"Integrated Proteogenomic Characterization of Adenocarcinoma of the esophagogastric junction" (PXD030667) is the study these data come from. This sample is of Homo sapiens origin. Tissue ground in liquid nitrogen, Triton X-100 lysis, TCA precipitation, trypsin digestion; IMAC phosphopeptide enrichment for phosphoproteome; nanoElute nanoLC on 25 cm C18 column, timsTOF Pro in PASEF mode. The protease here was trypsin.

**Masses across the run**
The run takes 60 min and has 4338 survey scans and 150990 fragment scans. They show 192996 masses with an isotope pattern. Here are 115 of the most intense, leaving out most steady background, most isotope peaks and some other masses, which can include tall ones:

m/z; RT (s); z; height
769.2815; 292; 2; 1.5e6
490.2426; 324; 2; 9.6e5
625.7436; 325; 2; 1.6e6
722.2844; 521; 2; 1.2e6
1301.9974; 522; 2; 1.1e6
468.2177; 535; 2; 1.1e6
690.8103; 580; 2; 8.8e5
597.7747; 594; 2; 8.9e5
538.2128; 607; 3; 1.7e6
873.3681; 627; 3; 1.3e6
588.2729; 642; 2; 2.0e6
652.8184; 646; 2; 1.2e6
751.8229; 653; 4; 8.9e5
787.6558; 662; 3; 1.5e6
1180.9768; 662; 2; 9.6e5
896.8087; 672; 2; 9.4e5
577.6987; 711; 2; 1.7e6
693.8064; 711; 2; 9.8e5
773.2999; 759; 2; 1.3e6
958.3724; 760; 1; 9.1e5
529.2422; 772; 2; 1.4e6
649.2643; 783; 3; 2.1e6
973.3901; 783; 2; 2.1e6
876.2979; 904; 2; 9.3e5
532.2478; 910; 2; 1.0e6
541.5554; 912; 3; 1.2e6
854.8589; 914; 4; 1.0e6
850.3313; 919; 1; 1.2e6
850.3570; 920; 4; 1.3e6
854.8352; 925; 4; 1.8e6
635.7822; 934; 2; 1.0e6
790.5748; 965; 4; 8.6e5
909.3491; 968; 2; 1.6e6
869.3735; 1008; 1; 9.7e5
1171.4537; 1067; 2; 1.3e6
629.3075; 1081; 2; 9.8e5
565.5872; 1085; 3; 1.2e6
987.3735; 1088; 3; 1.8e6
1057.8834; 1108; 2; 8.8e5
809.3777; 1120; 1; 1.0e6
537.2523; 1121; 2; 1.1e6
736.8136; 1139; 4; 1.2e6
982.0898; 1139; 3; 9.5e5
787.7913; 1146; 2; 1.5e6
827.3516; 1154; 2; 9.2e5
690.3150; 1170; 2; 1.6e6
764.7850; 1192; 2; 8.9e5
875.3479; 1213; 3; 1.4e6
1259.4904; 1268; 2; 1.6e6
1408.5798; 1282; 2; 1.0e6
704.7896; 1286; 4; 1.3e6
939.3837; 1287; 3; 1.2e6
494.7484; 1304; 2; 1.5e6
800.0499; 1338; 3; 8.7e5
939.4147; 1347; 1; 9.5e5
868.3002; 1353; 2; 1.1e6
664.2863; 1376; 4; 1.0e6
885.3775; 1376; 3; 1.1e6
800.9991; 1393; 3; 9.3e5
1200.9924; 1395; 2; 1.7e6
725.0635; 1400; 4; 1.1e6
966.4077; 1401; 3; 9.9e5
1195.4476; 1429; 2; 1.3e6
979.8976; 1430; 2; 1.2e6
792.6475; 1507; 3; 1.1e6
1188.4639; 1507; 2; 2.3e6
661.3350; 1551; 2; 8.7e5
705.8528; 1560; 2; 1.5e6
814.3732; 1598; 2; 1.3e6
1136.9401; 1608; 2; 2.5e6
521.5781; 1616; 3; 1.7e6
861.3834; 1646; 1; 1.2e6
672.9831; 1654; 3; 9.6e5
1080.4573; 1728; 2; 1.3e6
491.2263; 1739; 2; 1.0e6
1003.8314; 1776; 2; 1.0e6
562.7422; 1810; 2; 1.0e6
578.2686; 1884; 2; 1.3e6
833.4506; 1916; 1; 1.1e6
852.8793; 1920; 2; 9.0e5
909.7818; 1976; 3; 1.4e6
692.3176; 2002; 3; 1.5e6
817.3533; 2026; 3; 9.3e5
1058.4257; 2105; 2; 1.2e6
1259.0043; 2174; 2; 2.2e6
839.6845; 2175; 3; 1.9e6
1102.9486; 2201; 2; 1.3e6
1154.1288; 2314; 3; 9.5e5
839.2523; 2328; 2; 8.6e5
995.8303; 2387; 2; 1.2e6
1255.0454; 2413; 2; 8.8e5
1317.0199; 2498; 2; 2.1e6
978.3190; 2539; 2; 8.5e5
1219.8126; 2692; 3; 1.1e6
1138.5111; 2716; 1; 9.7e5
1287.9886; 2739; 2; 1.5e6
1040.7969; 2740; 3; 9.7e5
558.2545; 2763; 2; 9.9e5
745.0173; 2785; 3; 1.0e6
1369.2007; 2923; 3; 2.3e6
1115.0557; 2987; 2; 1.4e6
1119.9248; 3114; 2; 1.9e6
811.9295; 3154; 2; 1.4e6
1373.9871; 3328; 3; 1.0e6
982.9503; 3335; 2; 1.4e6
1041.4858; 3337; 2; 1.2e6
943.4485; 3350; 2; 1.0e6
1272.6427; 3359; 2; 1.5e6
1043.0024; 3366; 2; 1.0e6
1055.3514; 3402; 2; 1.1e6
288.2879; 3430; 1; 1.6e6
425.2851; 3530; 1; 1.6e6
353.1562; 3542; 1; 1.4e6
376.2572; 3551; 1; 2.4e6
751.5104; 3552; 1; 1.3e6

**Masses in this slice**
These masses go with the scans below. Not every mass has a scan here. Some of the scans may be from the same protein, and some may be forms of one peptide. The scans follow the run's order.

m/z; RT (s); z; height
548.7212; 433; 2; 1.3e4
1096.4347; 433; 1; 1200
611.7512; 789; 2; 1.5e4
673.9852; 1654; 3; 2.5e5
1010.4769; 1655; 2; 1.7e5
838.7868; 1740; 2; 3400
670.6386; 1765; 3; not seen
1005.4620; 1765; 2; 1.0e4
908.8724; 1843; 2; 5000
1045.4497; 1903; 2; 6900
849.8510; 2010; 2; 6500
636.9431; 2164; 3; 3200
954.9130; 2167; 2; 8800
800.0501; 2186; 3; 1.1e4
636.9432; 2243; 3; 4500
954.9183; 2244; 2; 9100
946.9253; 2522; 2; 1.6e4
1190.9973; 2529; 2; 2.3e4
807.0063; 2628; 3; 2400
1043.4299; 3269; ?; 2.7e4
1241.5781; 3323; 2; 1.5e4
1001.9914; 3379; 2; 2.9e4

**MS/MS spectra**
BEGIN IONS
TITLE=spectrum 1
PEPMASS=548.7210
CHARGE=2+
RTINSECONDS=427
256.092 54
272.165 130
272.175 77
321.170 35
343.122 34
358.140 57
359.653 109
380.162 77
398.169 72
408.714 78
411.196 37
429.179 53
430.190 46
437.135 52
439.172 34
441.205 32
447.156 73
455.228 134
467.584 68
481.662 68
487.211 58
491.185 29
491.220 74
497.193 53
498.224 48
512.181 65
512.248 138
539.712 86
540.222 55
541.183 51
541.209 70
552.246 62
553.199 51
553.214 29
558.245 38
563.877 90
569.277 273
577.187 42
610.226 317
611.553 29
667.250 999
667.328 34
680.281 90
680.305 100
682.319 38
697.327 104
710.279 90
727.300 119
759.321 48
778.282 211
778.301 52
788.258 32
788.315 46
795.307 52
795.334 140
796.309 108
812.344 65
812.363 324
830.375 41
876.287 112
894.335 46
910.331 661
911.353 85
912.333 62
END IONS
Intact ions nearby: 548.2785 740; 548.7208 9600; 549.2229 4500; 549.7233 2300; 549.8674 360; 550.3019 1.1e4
Interpreted peaks:
272.175 y2 +PR
439.172 y3 +S[+79.9663]
553.214 y5 +GG
610.226 y6 +G
667.250 y7 +G
795.307 y8 +Q
398.169 y8++
910.331 y9 +D
430.190 b4
487.211 b5 +G
455.228 y5-H3PO4
512.248 y6-H3PO4
569.277 y7-H3PO4
697.327 y8-H3PO4
778.282 y8-NH3
812.363 y9-H3PO4
447.156 y9-NH3++
727.300 b9-H3PO4
539.712 precursor-H2O++
540.222 precursor-NH3++
Possible sequences:
* SVDQGGGGS[+79.9663]PR - 99%

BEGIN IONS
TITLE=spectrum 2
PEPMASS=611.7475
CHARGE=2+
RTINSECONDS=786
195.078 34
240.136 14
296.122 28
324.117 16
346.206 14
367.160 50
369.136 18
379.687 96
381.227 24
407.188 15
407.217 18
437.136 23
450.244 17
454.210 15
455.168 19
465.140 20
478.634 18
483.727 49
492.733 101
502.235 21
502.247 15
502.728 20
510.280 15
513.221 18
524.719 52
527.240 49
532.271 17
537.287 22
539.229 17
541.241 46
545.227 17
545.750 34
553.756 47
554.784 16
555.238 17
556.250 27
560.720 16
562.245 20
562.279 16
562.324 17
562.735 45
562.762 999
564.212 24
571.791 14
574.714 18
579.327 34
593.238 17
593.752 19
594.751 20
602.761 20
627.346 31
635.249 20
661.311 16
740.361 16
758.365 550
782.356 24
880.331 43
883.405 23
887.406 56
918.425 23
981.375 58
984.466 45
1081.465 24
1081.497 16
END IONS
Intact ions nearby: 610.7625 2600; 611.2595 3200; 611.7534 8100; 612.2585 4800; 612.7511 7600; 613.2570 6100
Interpreted peaks:
346.206 y4
532.271 y6 +GE
661.311 y7 +E
758.365 y8 +P
379.687 y8++
887.406 y9 +E
984.466 y10 +P
492.733 y10++
465.140 b4
740.361 y8-H2O
483.727 y10-H2O++
527.240 y11-H3PO4++
367.160 b4-H3PO4
562.762 precursor-H3PO4++
555.238 PEGEAA internal
Possible sequences:
* AS[+79.9663]PEPEGEAAGK - 99%

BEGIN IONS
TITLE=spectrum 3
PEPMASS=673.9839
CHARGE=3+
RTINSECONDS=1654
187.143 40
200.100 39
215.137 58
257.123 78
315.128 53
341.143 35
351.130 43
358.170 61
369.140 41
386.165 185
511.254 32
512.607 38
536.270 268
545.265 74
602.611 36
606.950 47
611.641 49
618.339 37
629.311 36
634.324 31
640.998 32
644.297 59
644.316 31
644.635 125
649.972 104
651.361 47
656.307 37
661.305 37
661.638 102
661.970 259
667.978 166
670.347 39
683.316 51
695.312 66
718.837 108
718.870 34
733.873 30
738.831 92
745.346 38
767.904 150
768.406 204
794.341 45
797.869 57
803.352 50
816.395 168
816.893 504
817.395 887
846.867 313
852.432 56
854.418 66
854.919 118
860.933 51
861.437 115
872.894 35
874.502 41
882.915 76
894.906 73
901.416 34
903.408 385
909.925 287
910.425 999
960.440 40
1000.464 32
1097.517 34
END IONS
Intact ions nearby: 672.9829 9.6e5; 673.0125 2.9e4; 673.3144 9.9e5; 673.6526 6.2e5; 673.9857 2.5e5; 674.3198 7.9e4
Interpreted peaks:
618.339 y6
1000.464 y9 +SKS[+79.9663]
695.312 y13++
738.831 y14++ +S
803.352 y15++ +E
846.867 y16++ +S
903.408 y17++ +L
602.611 y17+++
215.137 b2 +TL
794.341 y15-H2O++
797.869 y16-H3PO4++
854.418 y17-H3PO4++
894.906 y17-NH3++
187.143 a2
667.978 precursor-H2O+++
854.919 y17-H3PO4++ isotope
Possible sequences:
* TLLSESSSQSSKS[+79.9663]PSLSSK - 75%
* TLLSESSSQSS[+79.9663]KSPSLSSK - 5%
The doubt is over which residue is modified.

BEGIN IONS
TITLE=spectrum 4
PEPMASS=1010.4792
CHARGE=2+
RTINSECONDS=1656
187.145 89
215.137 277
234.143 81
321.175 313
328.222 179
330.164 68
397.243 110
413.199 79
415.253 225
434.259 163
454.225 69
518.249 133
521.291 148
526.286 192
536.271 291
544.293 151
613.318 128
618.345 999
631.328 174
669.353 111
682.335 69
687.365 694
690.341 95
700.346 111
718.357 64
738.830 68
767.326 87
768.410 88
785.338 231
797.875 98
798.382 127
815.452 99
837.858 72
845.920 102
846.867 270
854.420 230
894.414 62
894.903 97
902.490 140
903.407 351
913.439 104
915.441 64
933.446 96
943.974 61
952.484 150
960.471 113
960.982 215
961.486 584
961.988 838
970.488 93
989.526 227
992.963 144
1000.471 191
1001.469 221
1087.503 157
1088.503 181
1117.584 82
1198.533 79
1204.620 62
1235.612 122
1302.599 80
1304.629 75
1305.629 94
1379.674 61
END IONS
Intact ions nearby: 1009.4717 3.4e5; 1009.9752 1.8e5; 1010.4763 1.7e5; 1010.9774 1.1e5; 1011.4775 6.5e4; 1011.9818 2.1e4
Interpreted peaks:
234.143 y2 +SK
321.175 y3 +S
434.259 y4 +L
521.291 y5 +S
618.345 y6 +P
785.338 y7 +S[+79.9663]
913.439 y8 +K
1000.471 y9 +S
1087.503 y10 +S
1302.599 y12 +SQ
738.830 y14++ +SS
846.867 y16++ +SE
903.407 y17++ +L
215.137 b2 +TL
328.222 b3 +L
415.253 b4 +S
544.293 b5 +E
631.328 b6 +S
718.357 b7 +S
933.446 b9 +SQ
1235.612 b12 +SSK
687.365 y7-H3PO4
767.326 y7-H2O
815.452 y8-H3PO4
902.490 y9-H3PO4
989.526 y10-H3PO4
1117.584 y11-H3PO4
1198.533 y11-NH3
1204.620 y12-H3PO4
797.875 y16-H3PO4++
837.858 y16-H2O++
854.420 y17-H3PO4++
894.414 y17-H2O++
894.903 y17-NH3++
397.243 b4-H2O
526.286 b5-H2O
613.318 b6-H2O
700.346 b7-H2O
915.441 b9-H2O
1304.629 b13-H3PO4
187.145 a2
961.486 precursor-H3PO4++
1001.469 precursor-H2O++
330.164 LSE internal
798.382 y16-H3PO4++ isotope
961.988 precursor-H3PO4++ isotope
1088.503 y10 isotope
1305.629 b13-H3PO4 isotope
Possible sequences:
* TLLSESSSQSSKS[+79.9663]PSLSSK - 98%

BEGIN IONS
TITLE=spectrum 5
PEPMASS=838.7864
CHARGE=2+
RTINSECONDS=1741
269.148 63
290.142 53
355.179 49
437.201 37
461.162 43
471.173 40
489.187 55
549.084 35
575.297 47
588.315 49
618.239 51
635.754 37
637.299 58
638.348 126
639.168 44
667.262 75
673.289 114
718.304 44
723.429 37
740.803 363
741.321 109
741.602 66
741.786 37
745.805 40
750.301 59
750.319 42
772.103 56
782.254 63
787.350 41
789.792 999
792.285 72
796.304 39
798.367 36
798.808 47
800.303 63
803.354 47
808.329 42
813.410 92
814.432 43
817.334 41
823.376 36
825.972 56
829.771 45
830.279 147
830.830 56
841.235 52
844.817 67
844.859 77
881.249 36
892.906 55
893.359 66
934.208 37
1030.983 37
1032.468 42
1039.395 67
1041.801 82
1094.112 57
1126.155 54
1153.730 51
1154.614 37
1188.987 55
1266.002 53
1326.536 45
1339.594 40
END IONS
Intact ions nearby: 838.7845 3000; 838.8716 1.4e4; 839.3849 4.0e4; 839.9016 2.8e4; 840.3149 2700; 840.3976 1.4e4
Interpreted peaks:
290.142 y2 +DR
667.262 y5 +DDF
796.304 y6 +E
1039.395 y9 +GGE
471.173 b3 +RFS[+79.9663]
881.249 b7
789.792 precursor-H3PO4++
829.771 precursor-H2O++
830.279 precursor-NH3++
Possible sequences:
* RFS[+79.9663]S[+79.9663]GGEEDDFDR - 90%

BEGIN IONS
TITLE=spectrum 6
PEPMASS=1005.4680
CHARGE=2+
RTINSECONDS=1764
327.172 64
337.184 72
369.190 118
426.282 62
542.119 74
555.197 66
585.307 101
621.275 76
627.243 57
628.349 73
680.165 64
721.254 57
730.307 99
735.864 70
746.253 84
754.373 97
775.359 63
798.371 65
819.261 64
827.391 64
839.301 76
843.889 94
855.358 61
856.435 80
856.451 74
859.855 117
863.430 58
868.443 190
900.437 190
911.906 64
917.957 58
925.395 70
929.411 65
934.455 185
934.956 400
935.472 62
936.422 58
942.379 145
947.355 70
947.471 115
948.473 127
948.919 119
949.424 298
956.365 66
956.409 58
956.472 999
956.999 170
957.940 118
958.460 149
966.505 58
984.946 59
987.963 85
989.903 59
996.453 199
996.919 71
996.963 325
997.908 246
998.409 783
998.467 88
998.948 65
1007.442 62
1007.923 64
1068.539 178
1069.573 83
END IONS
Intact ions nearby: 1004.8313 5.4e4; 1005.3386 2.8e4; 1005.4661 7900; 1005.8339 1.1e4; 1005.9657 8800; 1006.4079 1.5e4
Interpreted peaks:
1068.539 y11
855.358 b7
942.379 b8 +S
369.190 y3-NH3
856.435 y9-H2O
327.172 b3-H3PO4
956.472 precursor-H3PO4++
996.453 precursor-H2O++
996.963 precursor-NH3++
Possible sequences:
* RTS[+79.9663]ETSISPPGSSIGSPNR - 20%
* RTSETSIS[+79.9663]PPGSSIGSPNR - 10%
* RTSETS[+79.9663]ISPPGSSIGSPNR - 10%
* RT[+79.9663]SETSISPPGSSIGSPNR - 5%
The doubt is over which residue is modified.

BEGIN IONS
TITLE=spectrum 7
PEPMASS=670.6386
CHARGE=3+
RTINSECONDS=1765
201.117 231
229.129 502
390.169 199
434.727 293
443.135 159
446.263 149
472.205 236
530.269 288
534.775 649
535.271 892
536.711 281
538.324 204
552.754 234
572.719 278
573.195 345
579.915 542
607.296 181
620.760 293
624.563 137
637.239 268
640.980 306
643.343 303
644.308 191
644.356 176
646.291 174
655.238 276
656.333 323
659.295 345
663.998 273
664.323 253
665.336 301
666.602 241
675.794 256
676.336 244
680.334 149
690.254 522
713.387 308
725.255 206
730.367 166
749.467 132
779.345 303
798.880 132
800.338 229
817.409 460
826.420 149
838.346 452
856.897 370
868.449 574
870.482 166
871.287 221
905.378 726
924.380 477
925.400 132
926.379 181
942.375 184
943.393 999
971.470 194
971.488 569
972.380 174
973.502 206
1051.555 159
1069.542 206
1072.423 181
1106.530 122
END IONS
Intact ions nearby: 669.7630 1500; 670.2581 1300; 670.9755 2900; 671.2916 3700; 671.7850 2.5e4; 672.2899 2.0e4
Interpreted peaks:
530.269 y5
643.343 y6 +I
730.367 y7 +S
817.409 y8 +S
971.488 y10 +PG
534.775 y11++ +P
655.238 b5
942.375 b8 +SIS
637.239 b5-H2O
644.308 b6-H3PO4
725.255 b6-NH3
838.346 b7-NH3
924.380 b8-H2O
675.794 b13-NH3++
Possible sequences:
* RTS[+79.9663]ETSISPPGSSIGSPNR - 50%
* RT[+79.9663]SETSISPPGSSIGSPNR - 20%
* RTSET[+79.9663]SISPPGSSIGSPNR - 10%
* RTSETS[+79.9663]ISPPGSSIGSPNR - 5%
The doubt is over which residue is modified.

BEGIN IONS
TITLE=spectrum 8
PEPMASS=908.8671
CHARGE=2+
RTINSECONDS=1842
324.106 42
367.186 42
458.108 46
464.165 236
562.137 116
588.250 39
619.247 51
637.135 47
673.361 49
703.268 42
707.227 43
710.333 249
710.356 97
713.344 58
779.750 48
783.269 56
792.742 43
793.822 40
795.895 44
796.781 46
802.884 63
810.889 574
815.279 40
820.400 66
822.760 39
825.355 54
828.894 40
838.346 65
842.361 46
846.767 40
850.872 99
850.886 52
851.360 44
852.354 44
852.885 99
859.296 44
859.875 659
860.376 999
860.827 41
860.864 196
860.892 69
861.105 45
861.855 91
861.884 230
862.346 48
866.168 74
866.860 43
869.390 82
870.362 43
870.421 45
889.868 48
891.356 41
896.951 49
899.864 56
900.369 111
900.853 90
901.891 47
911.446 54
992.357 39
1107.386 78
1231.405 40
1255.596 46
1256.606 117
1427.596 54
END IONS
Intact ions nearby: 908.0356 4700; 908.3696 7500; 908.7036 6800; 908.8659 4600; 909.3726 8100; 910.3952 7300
Interpreted peaks:
710.356 y6
1255.596 y11
562.137 b4
992.357 b8
1107.386 b9 +D
464.165 b4-H3PO4
859.875 precursor-H3PO4++
899.864 precursor-H2O++
900.369 precursor-NH3++
860.376 precursor-H3PO4++ isotope
Possible sequences:
* RAS[+79.9663]S[+79.9663]PGYIDSPTYSR - 60%

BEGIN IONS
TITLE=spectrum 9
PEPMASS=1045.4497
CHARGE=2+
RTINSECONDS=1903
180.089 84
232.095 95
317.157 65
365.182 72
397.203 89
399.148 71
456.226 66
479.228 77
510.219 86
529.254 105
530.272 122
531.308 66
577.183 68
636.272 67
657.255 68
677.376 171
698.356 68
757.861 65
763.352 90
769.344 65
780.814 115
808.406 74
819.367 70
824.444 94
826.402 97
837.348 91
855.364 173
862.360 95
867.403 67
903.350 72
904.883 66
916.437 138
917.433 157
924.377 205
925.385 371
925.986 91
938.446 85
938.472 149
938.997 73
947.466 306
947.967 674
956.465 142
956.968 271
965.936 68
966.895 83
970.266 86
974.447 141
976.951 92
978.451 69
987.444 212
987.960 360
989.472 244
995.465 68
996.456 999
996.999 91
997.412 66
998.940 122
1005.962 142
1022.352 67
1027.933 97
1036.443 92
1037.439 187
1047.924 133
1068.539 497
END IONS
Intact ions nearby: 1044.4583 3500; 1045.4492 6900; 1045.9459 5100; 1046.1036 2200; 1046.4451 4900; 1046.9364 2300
Interpreted peaks:
530.272 y5
1068.539 y11
855.364 b7
1022.352 b8 +S[+79.9663]
780.814 b14++
456.226 b4-H3PO4
837.348 b7-H2O
924.377 b8-H3PO4
996.456 precursor-H3PO4++
1036.443 precursor-H2O++
Possible sequences:
* RTS[+79.9663]ETSIS[+79.9663]PPGSSIGSPNR - 30%
* RT[+79.9663]SETSIS[+79.9663]PPGSSIGSPNR - 15%
* RTSET[+79.9663]SIS[+79.9663]PPGSSIGSPNR - 10%
The doubt is over which residue is modified.

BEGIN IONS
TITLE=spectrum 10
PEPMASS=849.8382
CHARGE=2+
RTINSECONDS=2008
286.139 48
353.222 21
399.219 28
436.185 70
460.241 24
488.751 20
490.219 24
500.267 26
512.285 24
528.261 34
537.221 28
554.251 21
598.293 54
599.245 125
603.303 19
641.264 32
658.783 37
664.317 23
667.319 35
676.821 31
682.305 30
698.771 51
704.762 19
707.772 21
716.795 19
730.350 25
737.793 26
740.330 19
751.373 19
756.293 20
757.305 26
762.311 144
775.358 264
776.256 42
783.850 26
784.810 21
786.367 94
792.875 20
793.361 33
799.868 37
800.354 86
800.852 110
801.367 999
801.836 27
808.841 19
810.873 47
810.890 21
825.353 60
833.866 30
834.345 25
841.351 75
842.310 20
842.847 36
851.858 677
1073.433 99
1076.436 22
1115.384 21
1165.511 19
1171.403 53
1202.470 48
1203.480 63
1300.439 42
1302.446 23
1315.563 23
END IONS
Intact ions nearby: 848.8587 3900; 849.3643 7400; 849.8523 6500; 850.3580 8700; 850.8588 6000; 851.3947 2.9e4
Interpreted peaks:
436.185 y3 +C[+57.0215]EK
599.245 y4 +Y
762.311 y5 +Y
1171.403 y9
1300.439 y10 +E
286.139 b3 +GEV
399.219 b4 +L
528.261 b5 +E
1073.433 y9-H3PO4
537.221 y9-H3PO4++
1202.470 y10-H3PO4
1315.563 y11-H3PO4
1165.511 b11-H3PO4
500.267 a5
800.852 precursor-H3PO4++
1203.480 y10-H3PO4 isotope
Possible sequences:
* GEVLEGS[+79.9663]NAYYC[+57.0215]EK - 90%

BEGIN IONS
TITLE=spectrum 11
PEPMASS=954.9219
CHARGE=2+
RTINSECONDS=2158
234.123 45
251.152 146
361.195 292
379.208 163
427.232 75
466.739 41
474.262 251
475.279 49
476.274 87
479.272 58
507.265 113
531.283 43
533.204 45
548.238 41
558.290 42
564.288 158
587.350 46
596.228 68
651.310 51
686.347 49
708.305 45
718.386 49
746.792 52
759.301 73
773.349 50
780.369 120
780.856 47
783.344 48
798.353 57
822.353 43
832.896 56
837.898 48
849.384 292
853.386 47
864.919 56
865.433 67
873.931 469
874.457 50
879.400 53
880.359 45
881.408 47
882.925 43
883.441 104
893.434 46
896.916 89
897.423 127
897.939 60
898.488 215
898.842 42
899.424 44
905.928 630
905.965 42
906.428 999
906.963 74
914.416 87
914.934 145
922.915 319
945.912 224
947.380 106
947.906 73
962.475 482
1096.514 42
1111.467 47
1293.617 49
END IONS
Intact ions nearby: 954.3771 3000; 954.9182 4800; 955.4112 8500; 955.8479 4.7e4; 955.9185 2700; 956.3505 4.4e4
Interpreted peaks:
474.262 y4
587.350 y5 +I
718.386 y6 +M
865.433 y7 +M[+15.9949]
962.475 y8 +P
251.152 b2 +HL
379.208 b3 +Q
507.265 b4 +Q
564.288 b5 +G
651.310 b6 +S
780.369 b7 +E
947.380 b8 +S[+79.9663]
596.228 b10++ +PM[+15.9949]
746.792 b13++ +MIG
1111.467 y9-H2O
780.856 y14-H3PO4++
361.195 b3-H2O
849.384 b8-H3PO4
479.272 a4
905.928 precursor-H3PO4++
922.915 precursor-CH4SO++
945.912 precursor-H2O++
427.232 LQQG internal
906.428 precursor-H3PO4++ isotope
Possible sequences:
* HLQQGSES[+79.9663]PM[+15.9949]MIGELR - 85%
* HLQQGSES[+79.9663]PMM[+15.9949]IGELR - 10%
The doubt is over which residue is modified.

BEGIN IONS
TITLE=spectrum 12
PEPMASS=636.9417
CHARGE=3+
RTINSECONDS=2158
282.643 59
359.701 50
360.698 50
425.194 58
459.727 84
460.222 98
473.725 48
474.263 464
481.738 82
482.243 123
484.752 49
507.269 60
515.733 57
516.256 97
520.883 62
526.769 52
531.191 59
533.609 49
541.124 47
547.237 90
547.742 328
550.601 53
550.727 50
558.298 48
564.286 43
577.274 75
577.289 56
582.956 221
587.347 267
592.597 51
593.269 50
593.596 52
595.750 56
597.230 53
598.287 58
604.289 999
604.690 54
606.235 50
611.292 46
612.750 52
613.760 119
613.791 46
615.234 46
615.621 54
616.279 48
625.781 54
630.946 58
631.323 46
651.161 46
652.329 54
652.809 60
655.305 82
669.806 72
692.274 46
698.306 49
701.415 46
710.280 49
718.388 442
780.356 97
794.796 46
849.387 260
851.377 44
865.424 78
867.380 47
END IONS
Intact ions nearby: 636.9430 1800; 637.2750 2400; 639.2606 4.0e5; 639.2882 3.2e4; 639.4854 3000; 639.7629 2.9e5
Same neutral mass as scan 11, in a different charge state and at about the same time. Shared peaks include scan 11's b4, b5, b7, y4, y5, y6 and y7.
Interpreted peaks:
474.263 y4
587.347 y5 +I
718.388 y6 +M
359.701 y6++
865.424 y7 +M[+15.9949]
481.738 y8++ +P
507.269 b4
564.286 b5 +G
282.643 b5++
780.356 b7 +SE
516.256 y9-H3PO4++
652.809 y12-H3PO4++
849.387 b8-H3PO4
425.194 b8-H3PO4++
473.725 b9-H3PO4++
547.237 b10-H3PO4++
612.750 b11-H3PO4++
604.289 precursor-H3PO4+++
630.946 precursor-H2O+++
Possible sequences:
* HLQQGSES[+79.9663]PM[+15.9949]MIGELR - 95%

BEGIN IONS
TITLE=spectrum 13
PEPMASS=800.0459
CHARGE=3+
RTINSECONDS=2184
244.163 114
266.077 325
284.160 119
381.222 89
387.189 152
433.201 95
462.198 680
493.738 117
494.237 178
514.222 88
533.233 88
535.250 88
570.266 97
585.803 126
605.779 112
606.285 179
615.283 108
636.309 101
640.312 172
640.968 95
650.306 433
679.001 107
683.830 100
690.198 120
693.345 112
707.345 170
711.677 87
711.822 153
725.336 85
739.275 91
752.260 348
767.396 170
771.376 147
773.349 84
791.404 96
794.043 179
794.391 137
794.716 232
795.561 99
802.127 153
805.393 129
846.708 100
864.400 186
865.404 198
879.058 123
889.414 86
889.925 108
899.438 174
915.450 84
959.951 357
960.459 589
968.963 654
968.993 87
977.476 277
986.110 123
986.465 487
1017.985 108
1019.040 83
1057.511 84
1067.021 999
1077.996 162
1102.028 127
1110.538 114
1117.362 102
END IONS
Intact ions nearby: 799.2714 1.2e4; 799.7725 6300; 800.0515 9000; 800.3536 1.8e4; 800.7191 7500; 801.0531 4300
Interpreted peaks:
244.163 y2 +PK
381.222 y3 +H
771.376 y6 +QDF
899.438 y7 +Q
986.465 y8 +S
493.738 y8++
585.803 y10++ +AI
693.345 y13++ +GSA
650.306 b13++
1077.996 b20++
570.266 b11-H2O++
605.779 b12-H2O++
606.285 b12-NH3++
805.393 b16-H2O++
767.396 precursor-H3PO4+++
794.043 precursor-H2O+++
794.391 precursor-NH3+++
Possible sequences:
* IILNSHS[+79.9663]PAGSAAISQQDFHPK - 70%
* IILNS[+79.9663]HSPAGSAAISQQDFHPK - 15%
The doubt is over which residue is modified.

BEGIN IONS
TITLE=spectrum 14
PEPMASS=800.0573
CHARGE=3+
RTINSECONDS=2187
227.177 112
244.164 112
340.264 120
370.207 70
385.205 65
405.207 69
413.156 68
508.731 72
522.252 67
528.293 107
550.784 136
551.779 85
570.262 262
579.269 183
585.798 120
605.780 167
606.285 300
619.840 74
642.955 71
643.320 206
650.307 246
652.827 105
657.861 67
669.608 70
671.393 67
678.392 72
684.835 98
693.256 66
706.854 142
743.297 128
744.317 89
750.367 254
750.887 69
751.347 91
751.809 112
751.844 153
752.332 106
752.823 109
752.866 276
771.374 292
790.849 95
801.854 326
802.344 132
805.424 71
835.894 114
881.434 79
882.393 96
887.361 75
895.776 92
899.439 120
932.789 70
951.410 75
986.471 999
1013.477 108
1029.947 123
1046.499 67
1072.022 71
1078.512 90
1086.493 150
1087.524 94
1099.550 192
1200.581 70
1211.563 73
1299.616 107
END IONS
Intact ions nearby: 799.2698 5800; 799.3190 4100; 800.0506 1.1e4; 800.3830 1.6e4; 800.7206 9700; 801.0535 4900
Interpreted peaks:
244.164 y2 +PK
528.293 y4 +FH
643.320 y5 +D
771.374 y6 +Q
899.439 y7 +Q
986.471 y8 +S
1099.550 y9 +I
585.798 y10++ +A
1029.947 y19++
1086.493 y20++ +L
227.177 b2 +II
340.264 b3 +L
678.392 b6 +NSH
1013.477 b9 +S[+79.9663]PA
579.269 b11++ +GS
1299.616 b13 +AA
650.307 b13++
706.854 b14++ +I
750.367 b15++ +S
881.434 y7-H2O
684.835 y13-NH3++
570.262 b11-H2O++
1211.563 b12-NH3
605.780 b12-H2O++
606.285 b12-NH3++
657.861 b14-H3PO4++
Possible sequences:
* IILNSHS[+79.9663]PAGSAAISQQDFHPK - 90%
* IILNSHSPAGS[+79.9663]AAISQQDFHPK - 5%
The doubt is over which residue is modified.

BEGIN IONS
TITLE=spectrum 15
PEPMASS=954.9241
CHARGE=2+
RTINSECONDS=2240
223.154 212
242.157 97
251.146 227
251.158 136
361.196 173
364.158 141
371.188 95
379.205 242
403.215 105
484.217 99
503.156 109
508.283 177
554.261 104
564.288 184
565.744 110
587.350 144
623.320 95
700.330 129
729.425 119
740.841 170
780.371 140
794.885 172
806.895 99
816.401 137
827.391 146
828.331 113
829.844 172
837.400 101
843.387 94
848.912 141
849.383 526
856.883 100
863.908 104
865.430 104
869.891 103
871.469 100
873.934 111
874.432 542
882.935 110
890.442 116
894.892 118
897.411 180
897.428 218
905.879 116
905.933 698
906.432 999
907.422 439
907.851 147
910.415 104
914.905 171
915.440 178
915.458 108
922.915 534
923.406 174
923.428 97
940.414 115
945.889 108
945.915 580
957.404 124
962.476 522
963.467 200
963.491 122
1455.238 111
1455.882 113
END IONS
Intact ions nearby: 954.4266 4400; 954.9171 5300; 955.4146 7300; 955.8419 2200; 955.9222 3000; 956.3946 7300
The same precursor as scan 11. A modification may sit on another residue here, which would move the fragments between the two sites. Shared peaks include scan 11's b2, b3, b5, b7, y5, y7 and y8.
Interpreted peaks:
587.350 y5
865.430 y7 +MM[+15.9949]
962.476 y8 +P
829.844 y14++
251.146 b2 +HL
379.205 b3 +Q
564.288 b5 +QG
780.371 b7 +SE
837.400 y15-H3PO4++
361.196 b3-H2O
849.383 b8-H3PO4
223.154 a2
905.933 precursor-H3PO4++
922.915 precursor-CH4SO++
945.915 precursor-H2O++
906.432 precursor-H3PO4++ isotope
Possible sequences:
* HLQQGSES[+79.9663]PMM[+15.9949]IGELR - 65%
* HLQQGSES[+79.9663]PM[+15.9949]MIGELR - 35%
The doubt is over which residue is modified.

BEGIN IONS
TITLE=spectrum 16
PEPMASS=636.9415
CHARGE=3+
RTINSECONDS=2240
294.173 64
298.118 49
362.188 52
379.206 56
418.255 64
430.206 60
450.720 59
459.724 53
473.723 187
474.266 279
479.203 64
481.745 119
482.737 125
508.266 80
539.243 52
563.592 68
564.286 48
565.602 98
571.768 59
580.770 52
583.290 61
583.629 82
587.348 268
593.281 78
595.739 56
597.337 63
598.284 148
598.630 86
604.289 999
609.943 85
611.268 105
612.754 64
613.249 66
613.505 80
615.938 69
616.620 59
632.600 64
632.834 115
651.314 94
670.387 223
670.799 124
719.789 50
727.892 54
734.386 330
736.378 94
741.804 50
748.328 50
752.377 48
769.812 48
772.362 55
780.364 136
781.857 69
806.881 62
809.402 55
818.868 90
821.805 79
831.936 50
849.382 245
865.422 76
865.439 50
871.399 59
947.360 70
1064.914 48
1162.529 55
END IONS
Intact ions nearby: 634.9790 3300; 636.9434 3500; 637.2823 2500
Same precursor as scan 12. A modification may sit on another residue here, which would move the fragments between the two sites. Recurring here: scan 12's b5, b7, y4, y5, y7 and y8++.
Interpreted peaks:
474.266 y4
587.348 y5 +I
294.173 y5++
734.386 y6 +M[+15.9949]
865.422 y7 +M
481.745 y8++ +P
379.206 b3 +HLQ
564.286 b5 +QG
651.314 b6 +S
780.364 b7 +E
947.360 b8 +S[+79.9663]
670.387 y6-CH4SO
580.770 y10-H3PO4++
849.382 b8-H3PO4
473.723 b9-H3PO4++
539.243 b10-H3PO4++
612.754 b11-H3PO4++
818.868 b15-H3PO4++
604.289 precursor-H3PO4+++
Possible sequences:
* HLQQGSES[+79.9663]PMM[+15.9949]IGELR - 98%

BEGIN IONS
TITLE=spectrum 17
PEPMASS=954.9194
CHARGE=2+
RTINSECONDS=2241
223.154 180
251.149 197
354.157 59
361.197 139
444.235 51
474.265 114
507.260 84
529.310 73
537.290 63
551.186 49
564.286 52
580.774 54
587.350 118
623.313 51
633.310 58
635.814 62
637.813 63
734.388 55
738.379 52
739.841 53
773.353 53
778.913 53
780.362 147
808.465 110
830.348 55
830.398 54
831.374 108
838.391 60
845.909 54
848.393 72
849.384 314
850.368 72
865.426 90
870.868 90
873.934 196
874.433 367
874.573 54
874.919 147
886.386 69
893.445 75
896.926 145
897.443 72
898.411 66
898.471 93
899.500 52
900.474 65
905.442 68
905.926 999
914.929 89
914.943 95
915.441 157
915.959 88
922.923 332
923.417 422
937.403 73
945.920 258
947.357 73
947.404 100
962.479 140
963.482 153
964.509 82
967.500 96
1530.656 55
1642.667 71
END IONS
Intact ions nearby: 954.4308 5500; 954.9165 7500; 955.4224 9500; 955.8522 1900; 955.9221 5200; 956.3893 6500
The same precursor as scan 11. A modification may sit on another residue here, which would move the fragments between the two sites. Shared peaks include scan 11's b2, b4, b5, b7, y4, y5, y7 and y8.
Interpreted peaks:
474.265 y4
587.350 y5 +I
734.388 y6 +M[+15.9949]
865.426 y7 +M
962.479 y8 +P
886.386 y15++
251.149 b2 +HL
507.260 b4 +QQ
564.286 b5 +G
780.362 b7 +SE
947.357 b8 +S[+79.9663]
848.393 y7-NH3
580.774 y10-H3PO4++
361.197 b3-H2O
633.310 b6-H2O
849.384 b8-H3PO4
223.154 a2
905.926 precursor-H3PO4++
922.923 precursor-CH4SO++
945.920 precursor-H2O++
923.417 precursor-CH4SO++ isotope
963.482 y8 isotope
Possible sequences:
* HLQQGSES[+79.9663]PMM[+15.9949]IGELR - 85%
* HLQQGSES[+79.9663]PM[+15.9949]MIGELR - 15%
The doubt is over which residue is modified.

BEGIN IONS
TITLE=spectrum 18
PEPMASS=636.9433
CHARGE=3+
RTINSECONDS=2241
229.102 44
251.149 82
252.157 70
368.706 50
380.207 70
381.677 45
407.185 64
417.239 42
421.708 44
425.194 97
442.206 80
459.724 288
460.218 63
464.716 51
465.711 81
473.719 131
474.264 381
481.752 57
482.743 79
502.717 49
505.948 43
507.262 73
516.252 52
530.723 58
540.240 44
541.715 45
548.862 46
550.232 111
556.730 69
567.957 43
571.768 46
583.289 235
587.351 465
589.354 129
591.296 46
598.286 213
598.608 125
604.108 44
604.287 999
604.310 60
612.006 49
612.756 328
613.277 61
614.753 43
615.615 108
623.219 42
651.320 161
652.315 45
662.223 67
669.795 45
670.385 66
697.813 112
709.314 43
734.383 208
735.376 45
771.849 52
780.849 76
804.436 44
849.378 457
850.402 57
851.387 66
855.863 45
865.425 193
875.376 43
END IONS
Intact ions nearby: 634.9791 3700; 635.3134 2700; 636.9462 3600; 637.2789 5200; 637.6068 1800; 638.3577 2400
The same precursor as scan 12. A modification may sit on another residue here, which would move the fragments between the two sites. Recurring here: that scan's b4, y4, y5 and y7.
Interpreted peaks:
417.239 y3 +ELR
474.264 y4 +G
587.351 y5 +I
734.383 y6 +M[+15.9949]
865.425 y7 +M
251.149 b2 +HL
507.262 b4 +QQ
651.320 b6 +GS
670.385 y6-CH4SO
516.252 y9-H3PO4++
556.730 y9-NH3++
780.849 y14-H3PO4++
381.677 b7-H2O++
849.378 b8-H3PO4
425.194 b8-H3PO4++
473.719 b9-H3PO4++
612.756 b11-H3PO4++
697.813 b13-H3PO4++
604.287 precursor-H3PO4+++
615.615 precursor-CH4SO+++
Possible sequences:
* HLQQGSES[+79.9663]PMM[+15.9949]IGELR - 95%

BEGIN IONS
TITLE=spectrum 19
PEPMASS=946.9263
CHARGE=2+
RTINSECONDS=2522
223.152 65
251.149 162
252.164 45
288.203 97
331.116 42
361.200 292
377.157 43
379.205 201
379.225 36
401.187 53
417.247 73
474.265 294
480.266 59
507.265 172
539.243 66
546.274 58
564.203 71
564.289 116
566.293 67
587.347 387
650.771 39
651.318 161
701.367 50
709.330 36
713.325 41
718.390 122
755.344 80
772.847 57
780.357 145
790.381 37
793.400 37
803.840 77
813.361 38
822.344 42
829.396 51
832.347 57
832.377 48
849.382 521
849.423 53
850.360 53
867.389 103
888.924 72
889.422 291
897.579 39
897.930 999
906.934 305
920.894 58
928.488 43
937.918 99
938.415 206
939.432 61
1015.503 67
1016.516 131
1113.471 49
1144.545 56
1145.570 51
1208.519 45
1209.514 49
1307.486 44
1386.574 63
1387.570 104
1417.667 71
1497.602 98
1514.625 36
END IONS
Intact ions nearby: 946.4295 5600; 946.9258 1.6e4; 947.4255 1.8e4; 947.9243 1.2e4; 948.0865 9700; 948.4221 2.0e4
Compared with scan 16, this peptide measures about 15.96 Da lighter. The peaks in common include scan 16's b3, b5, b6, b7, y4 and y5.
Interpreted peaks:
288.203 y2 +LR
417.247 y3 +E
474.265 y4 +G
587.347 y5 +I
718.390 y6 +M
849.423 y7 +M
1113.471 y9 +S[+79.9663]P
1386.574 y12 +GSE
1514.625 y13 +Q
251.149 b2 +HL
379.205 b3 +Q
507.265 b4 +Q
564.289 b5 +G
651.318 b6 +S
780.357 b7 +E
701.367 y6-NH3
928.488 y8-H2O
1015.503 y9-H3PO4
1144.545 y10-H3PO4
1497.602 y13-NH3
772.847 y14-H3PO4++
829.396 y15-H3PO4++
361.200 b3-H2O
546.274 b5-H2O
849.382 b8-H3PO4
539.243 b10-H3PO4++
1208.519 b11-H3PO4
223.152 a2
897.930 precursor-H3PO4++
937.918 precursor-H2O++
938.415 precursor-NH3++
1209.514 b11-H3PO4 isotope
1387.570 y12 isotope
Possible sequences:
* HLQQGSES[+79.9663]PMMIGELR - 99%

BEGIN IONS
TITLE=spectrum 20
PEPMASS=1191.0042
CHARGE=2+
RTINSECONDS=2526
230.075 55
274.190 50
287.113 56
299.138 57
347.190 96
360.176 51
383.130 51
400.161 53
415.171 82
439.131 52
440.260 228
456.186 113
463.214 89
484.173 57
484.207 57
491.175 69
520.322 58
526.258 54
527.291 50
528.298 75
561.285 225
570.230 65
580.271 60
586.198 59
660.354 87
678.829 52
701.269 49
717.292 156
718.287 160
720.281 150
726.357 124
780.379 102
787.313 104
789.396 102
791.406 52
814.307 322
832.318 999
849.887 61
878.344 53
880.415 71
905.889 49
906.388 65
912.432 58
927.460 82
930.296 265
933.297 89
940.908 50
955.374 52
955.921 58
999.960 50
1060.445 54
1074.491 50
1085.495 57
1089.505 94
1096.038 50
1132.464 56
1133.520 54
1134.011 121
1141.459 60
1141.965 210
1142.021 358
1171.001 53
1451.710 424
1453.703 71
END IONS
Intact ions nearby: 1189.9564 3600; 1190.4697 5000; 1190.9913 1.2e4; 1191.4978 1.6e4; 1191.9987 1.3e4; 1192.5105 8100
Interpreted peaks:
347.190 y3 +AEK
561.285 y5 +VD
660.354 y6 +V
789.396 y7 +E
1451.710 y13
726.357 y13++
999.960 y20++
930.296 b11
456.186 b7-H3PO4
570.230 b9-H3PO4
717.292 b10-H3PO4
832.318 b11-H3PO4
1142.021 precursor-H3PO4++
Possible sequences:
* GGS[+79.9663]TGGGGGFDPPPAYHEVVDAEK - 55%
* GGST[+79.9663]GGGGGFDPPPAYHEVVDAEK - 35%
The doubt is over which residue is modified.

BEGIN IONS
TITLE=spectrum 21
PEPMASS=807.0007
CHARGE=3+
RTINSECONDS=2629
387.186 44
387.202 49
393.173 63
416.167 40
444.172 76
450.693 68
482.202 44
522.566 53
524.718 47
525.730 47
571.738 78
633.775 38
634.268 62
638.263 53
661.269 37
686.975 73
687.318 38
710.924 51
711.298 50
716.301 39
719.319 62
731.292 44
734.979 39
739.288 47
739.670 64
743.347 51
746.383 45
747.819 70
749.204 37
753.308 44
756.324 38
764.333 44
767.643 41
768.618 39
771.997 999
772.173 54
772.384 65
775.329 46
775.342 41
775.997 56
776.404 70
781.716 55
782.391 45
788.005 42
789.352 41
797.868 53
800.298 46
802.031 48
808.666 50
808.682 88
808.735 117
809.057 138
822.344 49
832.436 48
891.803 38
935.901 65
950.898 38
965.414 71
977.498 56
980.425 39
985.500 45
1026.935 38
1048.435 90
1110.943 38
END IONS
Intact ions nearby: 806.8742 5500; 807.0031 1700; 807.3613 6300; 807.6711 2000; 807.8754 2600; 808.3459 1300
Interpreted peaks:
788.005 y21+++
719.319 b7
965.414 b18++
416.167 y8-H2O++
Possible sequences:
* GYPC[+57.0215]GIAFSPC[+57.0215]GRFAAC[+57.0215]GAEDR - 50%
* HWHSSC[+57.0215]LKC[+57.0215]ADC[+57.0215]QM[+15.9949]QLADR - 5%
More than one peptide fits the precursor and some of the fragments.

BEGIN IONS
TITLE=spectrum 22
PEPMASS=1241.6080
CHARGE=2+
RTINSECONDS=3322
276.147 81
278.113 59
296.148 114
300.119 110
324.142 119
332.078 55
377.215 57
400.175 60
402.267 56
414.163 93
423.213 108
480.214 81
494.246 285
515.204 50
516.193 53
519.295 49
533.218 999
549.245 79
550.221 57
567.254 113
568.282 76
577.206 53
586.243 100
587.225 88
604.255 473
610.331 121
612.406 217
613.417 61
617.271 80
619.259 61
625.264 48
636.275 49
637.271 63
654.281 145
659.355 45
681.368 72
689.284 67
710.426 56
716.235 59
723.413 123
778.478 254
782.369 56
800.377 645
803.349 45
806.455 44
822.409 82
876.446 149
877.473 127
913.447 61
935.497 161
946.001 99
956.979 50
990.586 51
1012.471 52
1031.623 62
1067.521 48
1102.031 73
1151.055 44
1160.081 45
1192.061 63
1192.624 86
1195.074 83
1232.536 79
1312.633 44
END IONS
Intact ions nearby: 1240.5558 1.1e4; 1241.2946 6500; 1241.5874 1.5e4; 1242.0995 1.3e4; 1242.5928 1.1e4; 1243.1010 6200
Interpreted peaks:
402.267 y4
612.406 y6 +PI
876.446 y8 +PS[+79.9663]
324.142 b2 +HW
423.213 b3 +V
494.246 b4 +A
778.478 y8-H3PO4
1031.623 y11-H3PO4
946.001 y20-H3PO4++
296.148 a2
1192.624 precursor-H3PO4++
Possible sequences:
* HWVAPGGPYSAETPGVPS[+79.9663]PIAALK - 90%

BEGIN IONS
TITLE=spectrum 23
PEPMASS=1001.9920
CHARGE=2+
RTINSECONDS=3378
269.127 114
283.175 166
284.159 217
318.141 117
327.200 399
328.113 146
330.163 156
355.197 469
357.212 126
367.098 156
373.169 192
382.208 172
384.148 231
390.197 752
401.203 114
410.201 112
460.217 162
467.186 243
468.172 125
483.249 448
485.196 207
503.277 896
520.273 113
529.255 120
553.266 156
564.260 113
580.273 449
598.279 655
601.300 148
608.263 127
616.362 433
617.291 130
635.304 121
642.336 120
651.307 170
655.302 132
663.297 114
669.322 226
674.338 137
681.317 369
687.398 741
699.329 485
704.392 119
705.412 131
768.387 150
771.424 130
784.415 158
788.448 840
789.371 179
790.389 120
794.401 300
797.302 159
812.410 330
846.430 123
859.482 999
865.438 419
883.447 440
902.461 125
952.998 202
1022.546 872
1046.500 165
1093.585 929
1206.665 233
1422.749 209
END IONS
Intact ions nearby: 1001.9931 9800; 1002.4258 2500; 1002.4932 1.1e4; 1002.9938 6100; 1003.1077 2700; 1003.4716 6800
Interpreted peaks:
390.197 y3 +NEK
503.277 y4 +L
616.362 y5 +L
687.398 y6 +A
788.448 y7 +T
859.482 y8 +A
1022.546 y9 +Y
1093.585 y10 +A
1206.665 y11 +L
1422.749 y13 +DT
797.302 b7
373.169 y3-NH3
771.424 y7-NH3
846.430 y16-NH3++
284.159 b3-H3PO4
355.197 b4-H3PO4
483.249 b5-H3PO4
598.279 b6-H3PO4
699.329 b7-H3PO4
812.410 b8-H3PO4
883.447 b9-H3PO4
1046.500 b10-H3PO4
952.998 precursor-H3PO4++
330.163 DTL internal
357.212 ATAL internal
401.203 DTLA internal
Possible sequences:
* T[+79.9663]ISAQDTLAYATALLNEK - 75%
* TIS[+79.9663]AQDTLAYATALLNEK - 25%
The doubt is over which residue is modified.

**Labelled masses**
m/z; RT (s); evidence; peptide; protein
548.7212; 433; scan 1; SVDQGGGGS[+79.9663]PR; USP24
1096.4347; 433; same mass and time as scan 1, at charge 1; SVDQGGGGS[+79.9663]PR; USP24
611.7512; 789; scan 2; AS[+79.9663]PEPEGEAAGK; IRF2BP1
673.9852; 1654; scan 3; TLLSESSSQSSKS[+79.9663]PSLSSK (uncertain); USP24, if the peptide is right
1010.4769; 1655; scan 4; TLLSESSSQSSKS[+79.9663]PSLSSK; USP24
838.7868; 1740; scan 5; RFS[+79.9663]S[+79.9663]GGEEDDFDR; ABLIM3
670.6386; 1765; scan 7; RTS[+79.9663]ETSISPPGSSIGSPNR (site uncertain); ABLIM3
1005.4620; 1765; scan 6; RTS[+79.9663]ETSISPPGSSIGSPNR (only a guess); ABLIM3, if the peptide is right
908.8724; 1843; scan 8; RAS[+79.9663]S[+79.9663]PGYIDSPTYSR (uncertain); ABLIM3, if the peptide is right
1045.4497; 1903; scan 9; RTS[+79.9663]ETSIS[+79.9663]PPGSSIGSPNR (only a guess); ABLIM3, if the peptide is right
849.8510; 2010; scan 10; GEVLEGS[+79.9663]NAYYC[+57.0215]EK; USP24
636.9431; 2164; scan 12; HLQQGSES[+79.9663]PM[+15.9949]MIGELR; USP24
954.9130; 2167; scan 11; HLQQGSES[+79.9663]PM[+15.9949]MIGELR (site uncertain); USP24
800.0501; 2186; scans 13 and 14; IILNSHS[+79.9663]PAGSAAISQQDFHPK (site uncertain); USP24
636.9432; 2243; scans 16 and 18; HLQQGSES[+79.9663]PMM[+15.9949]IGELR; USP24
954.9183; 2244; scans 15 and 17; HLQQGSES[+79.9663]PMM[+15.9949]IGELR (site uncertain); USP24
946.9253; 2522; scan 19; HLQQGSES[+79.9663]PMMIGELR; USP24
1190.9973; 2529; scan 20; GGS[+79.9663]TGGGGGFDPPPAYHEVVDAEK (site uncertain); USP24
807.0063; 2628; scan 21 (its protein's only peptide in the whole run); GYPC[+57.0215]GIAFSPC[+57.0215]GRFAAC[+57.0215]GAEDR (uncertain); WDR27, if the peptide is right (rests on one peptide)
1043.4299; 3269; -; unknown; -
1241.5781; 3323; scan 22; HWVAPGGPYSAETPGVPS[+79.9663]PIAALK; IRF2BP1
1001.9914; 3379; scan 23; T[+79.9663]ISAQDTLAYATALLNEK (site uncertain); USP24

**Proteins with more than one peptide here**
- Scans 1, 4, 10, 11, 12, 13, 14, 15, 16, 17, 18, 19, 20 and 23: 7 peptides of Ubiquitin carboxyl-terminal hydrolase 24 (USP24, Q9UPU5). These scans cover residues 86-109, 1129-1147, 1606-1627, 1848-1861, 1935-1945, 2559-2576 and 2597-2612 of its 2620 residues. Scan 3 may belong here too.
- Scans 2 and 22: 2 peptides of Interferon regulatory factor 2-binding protein 1 (IRF2BP1, Q8IU81). These scans cover residues 383-394 and 404-427 of its 584 residues.
- Scans 5 and 7: 2 peptides of Actin-binding LIM protein 3 (ABLIM3, O94929). These scans cover residues 275-293 and 501-513 of its 683 residues. Scans 6, 8 and 9 may belong here too.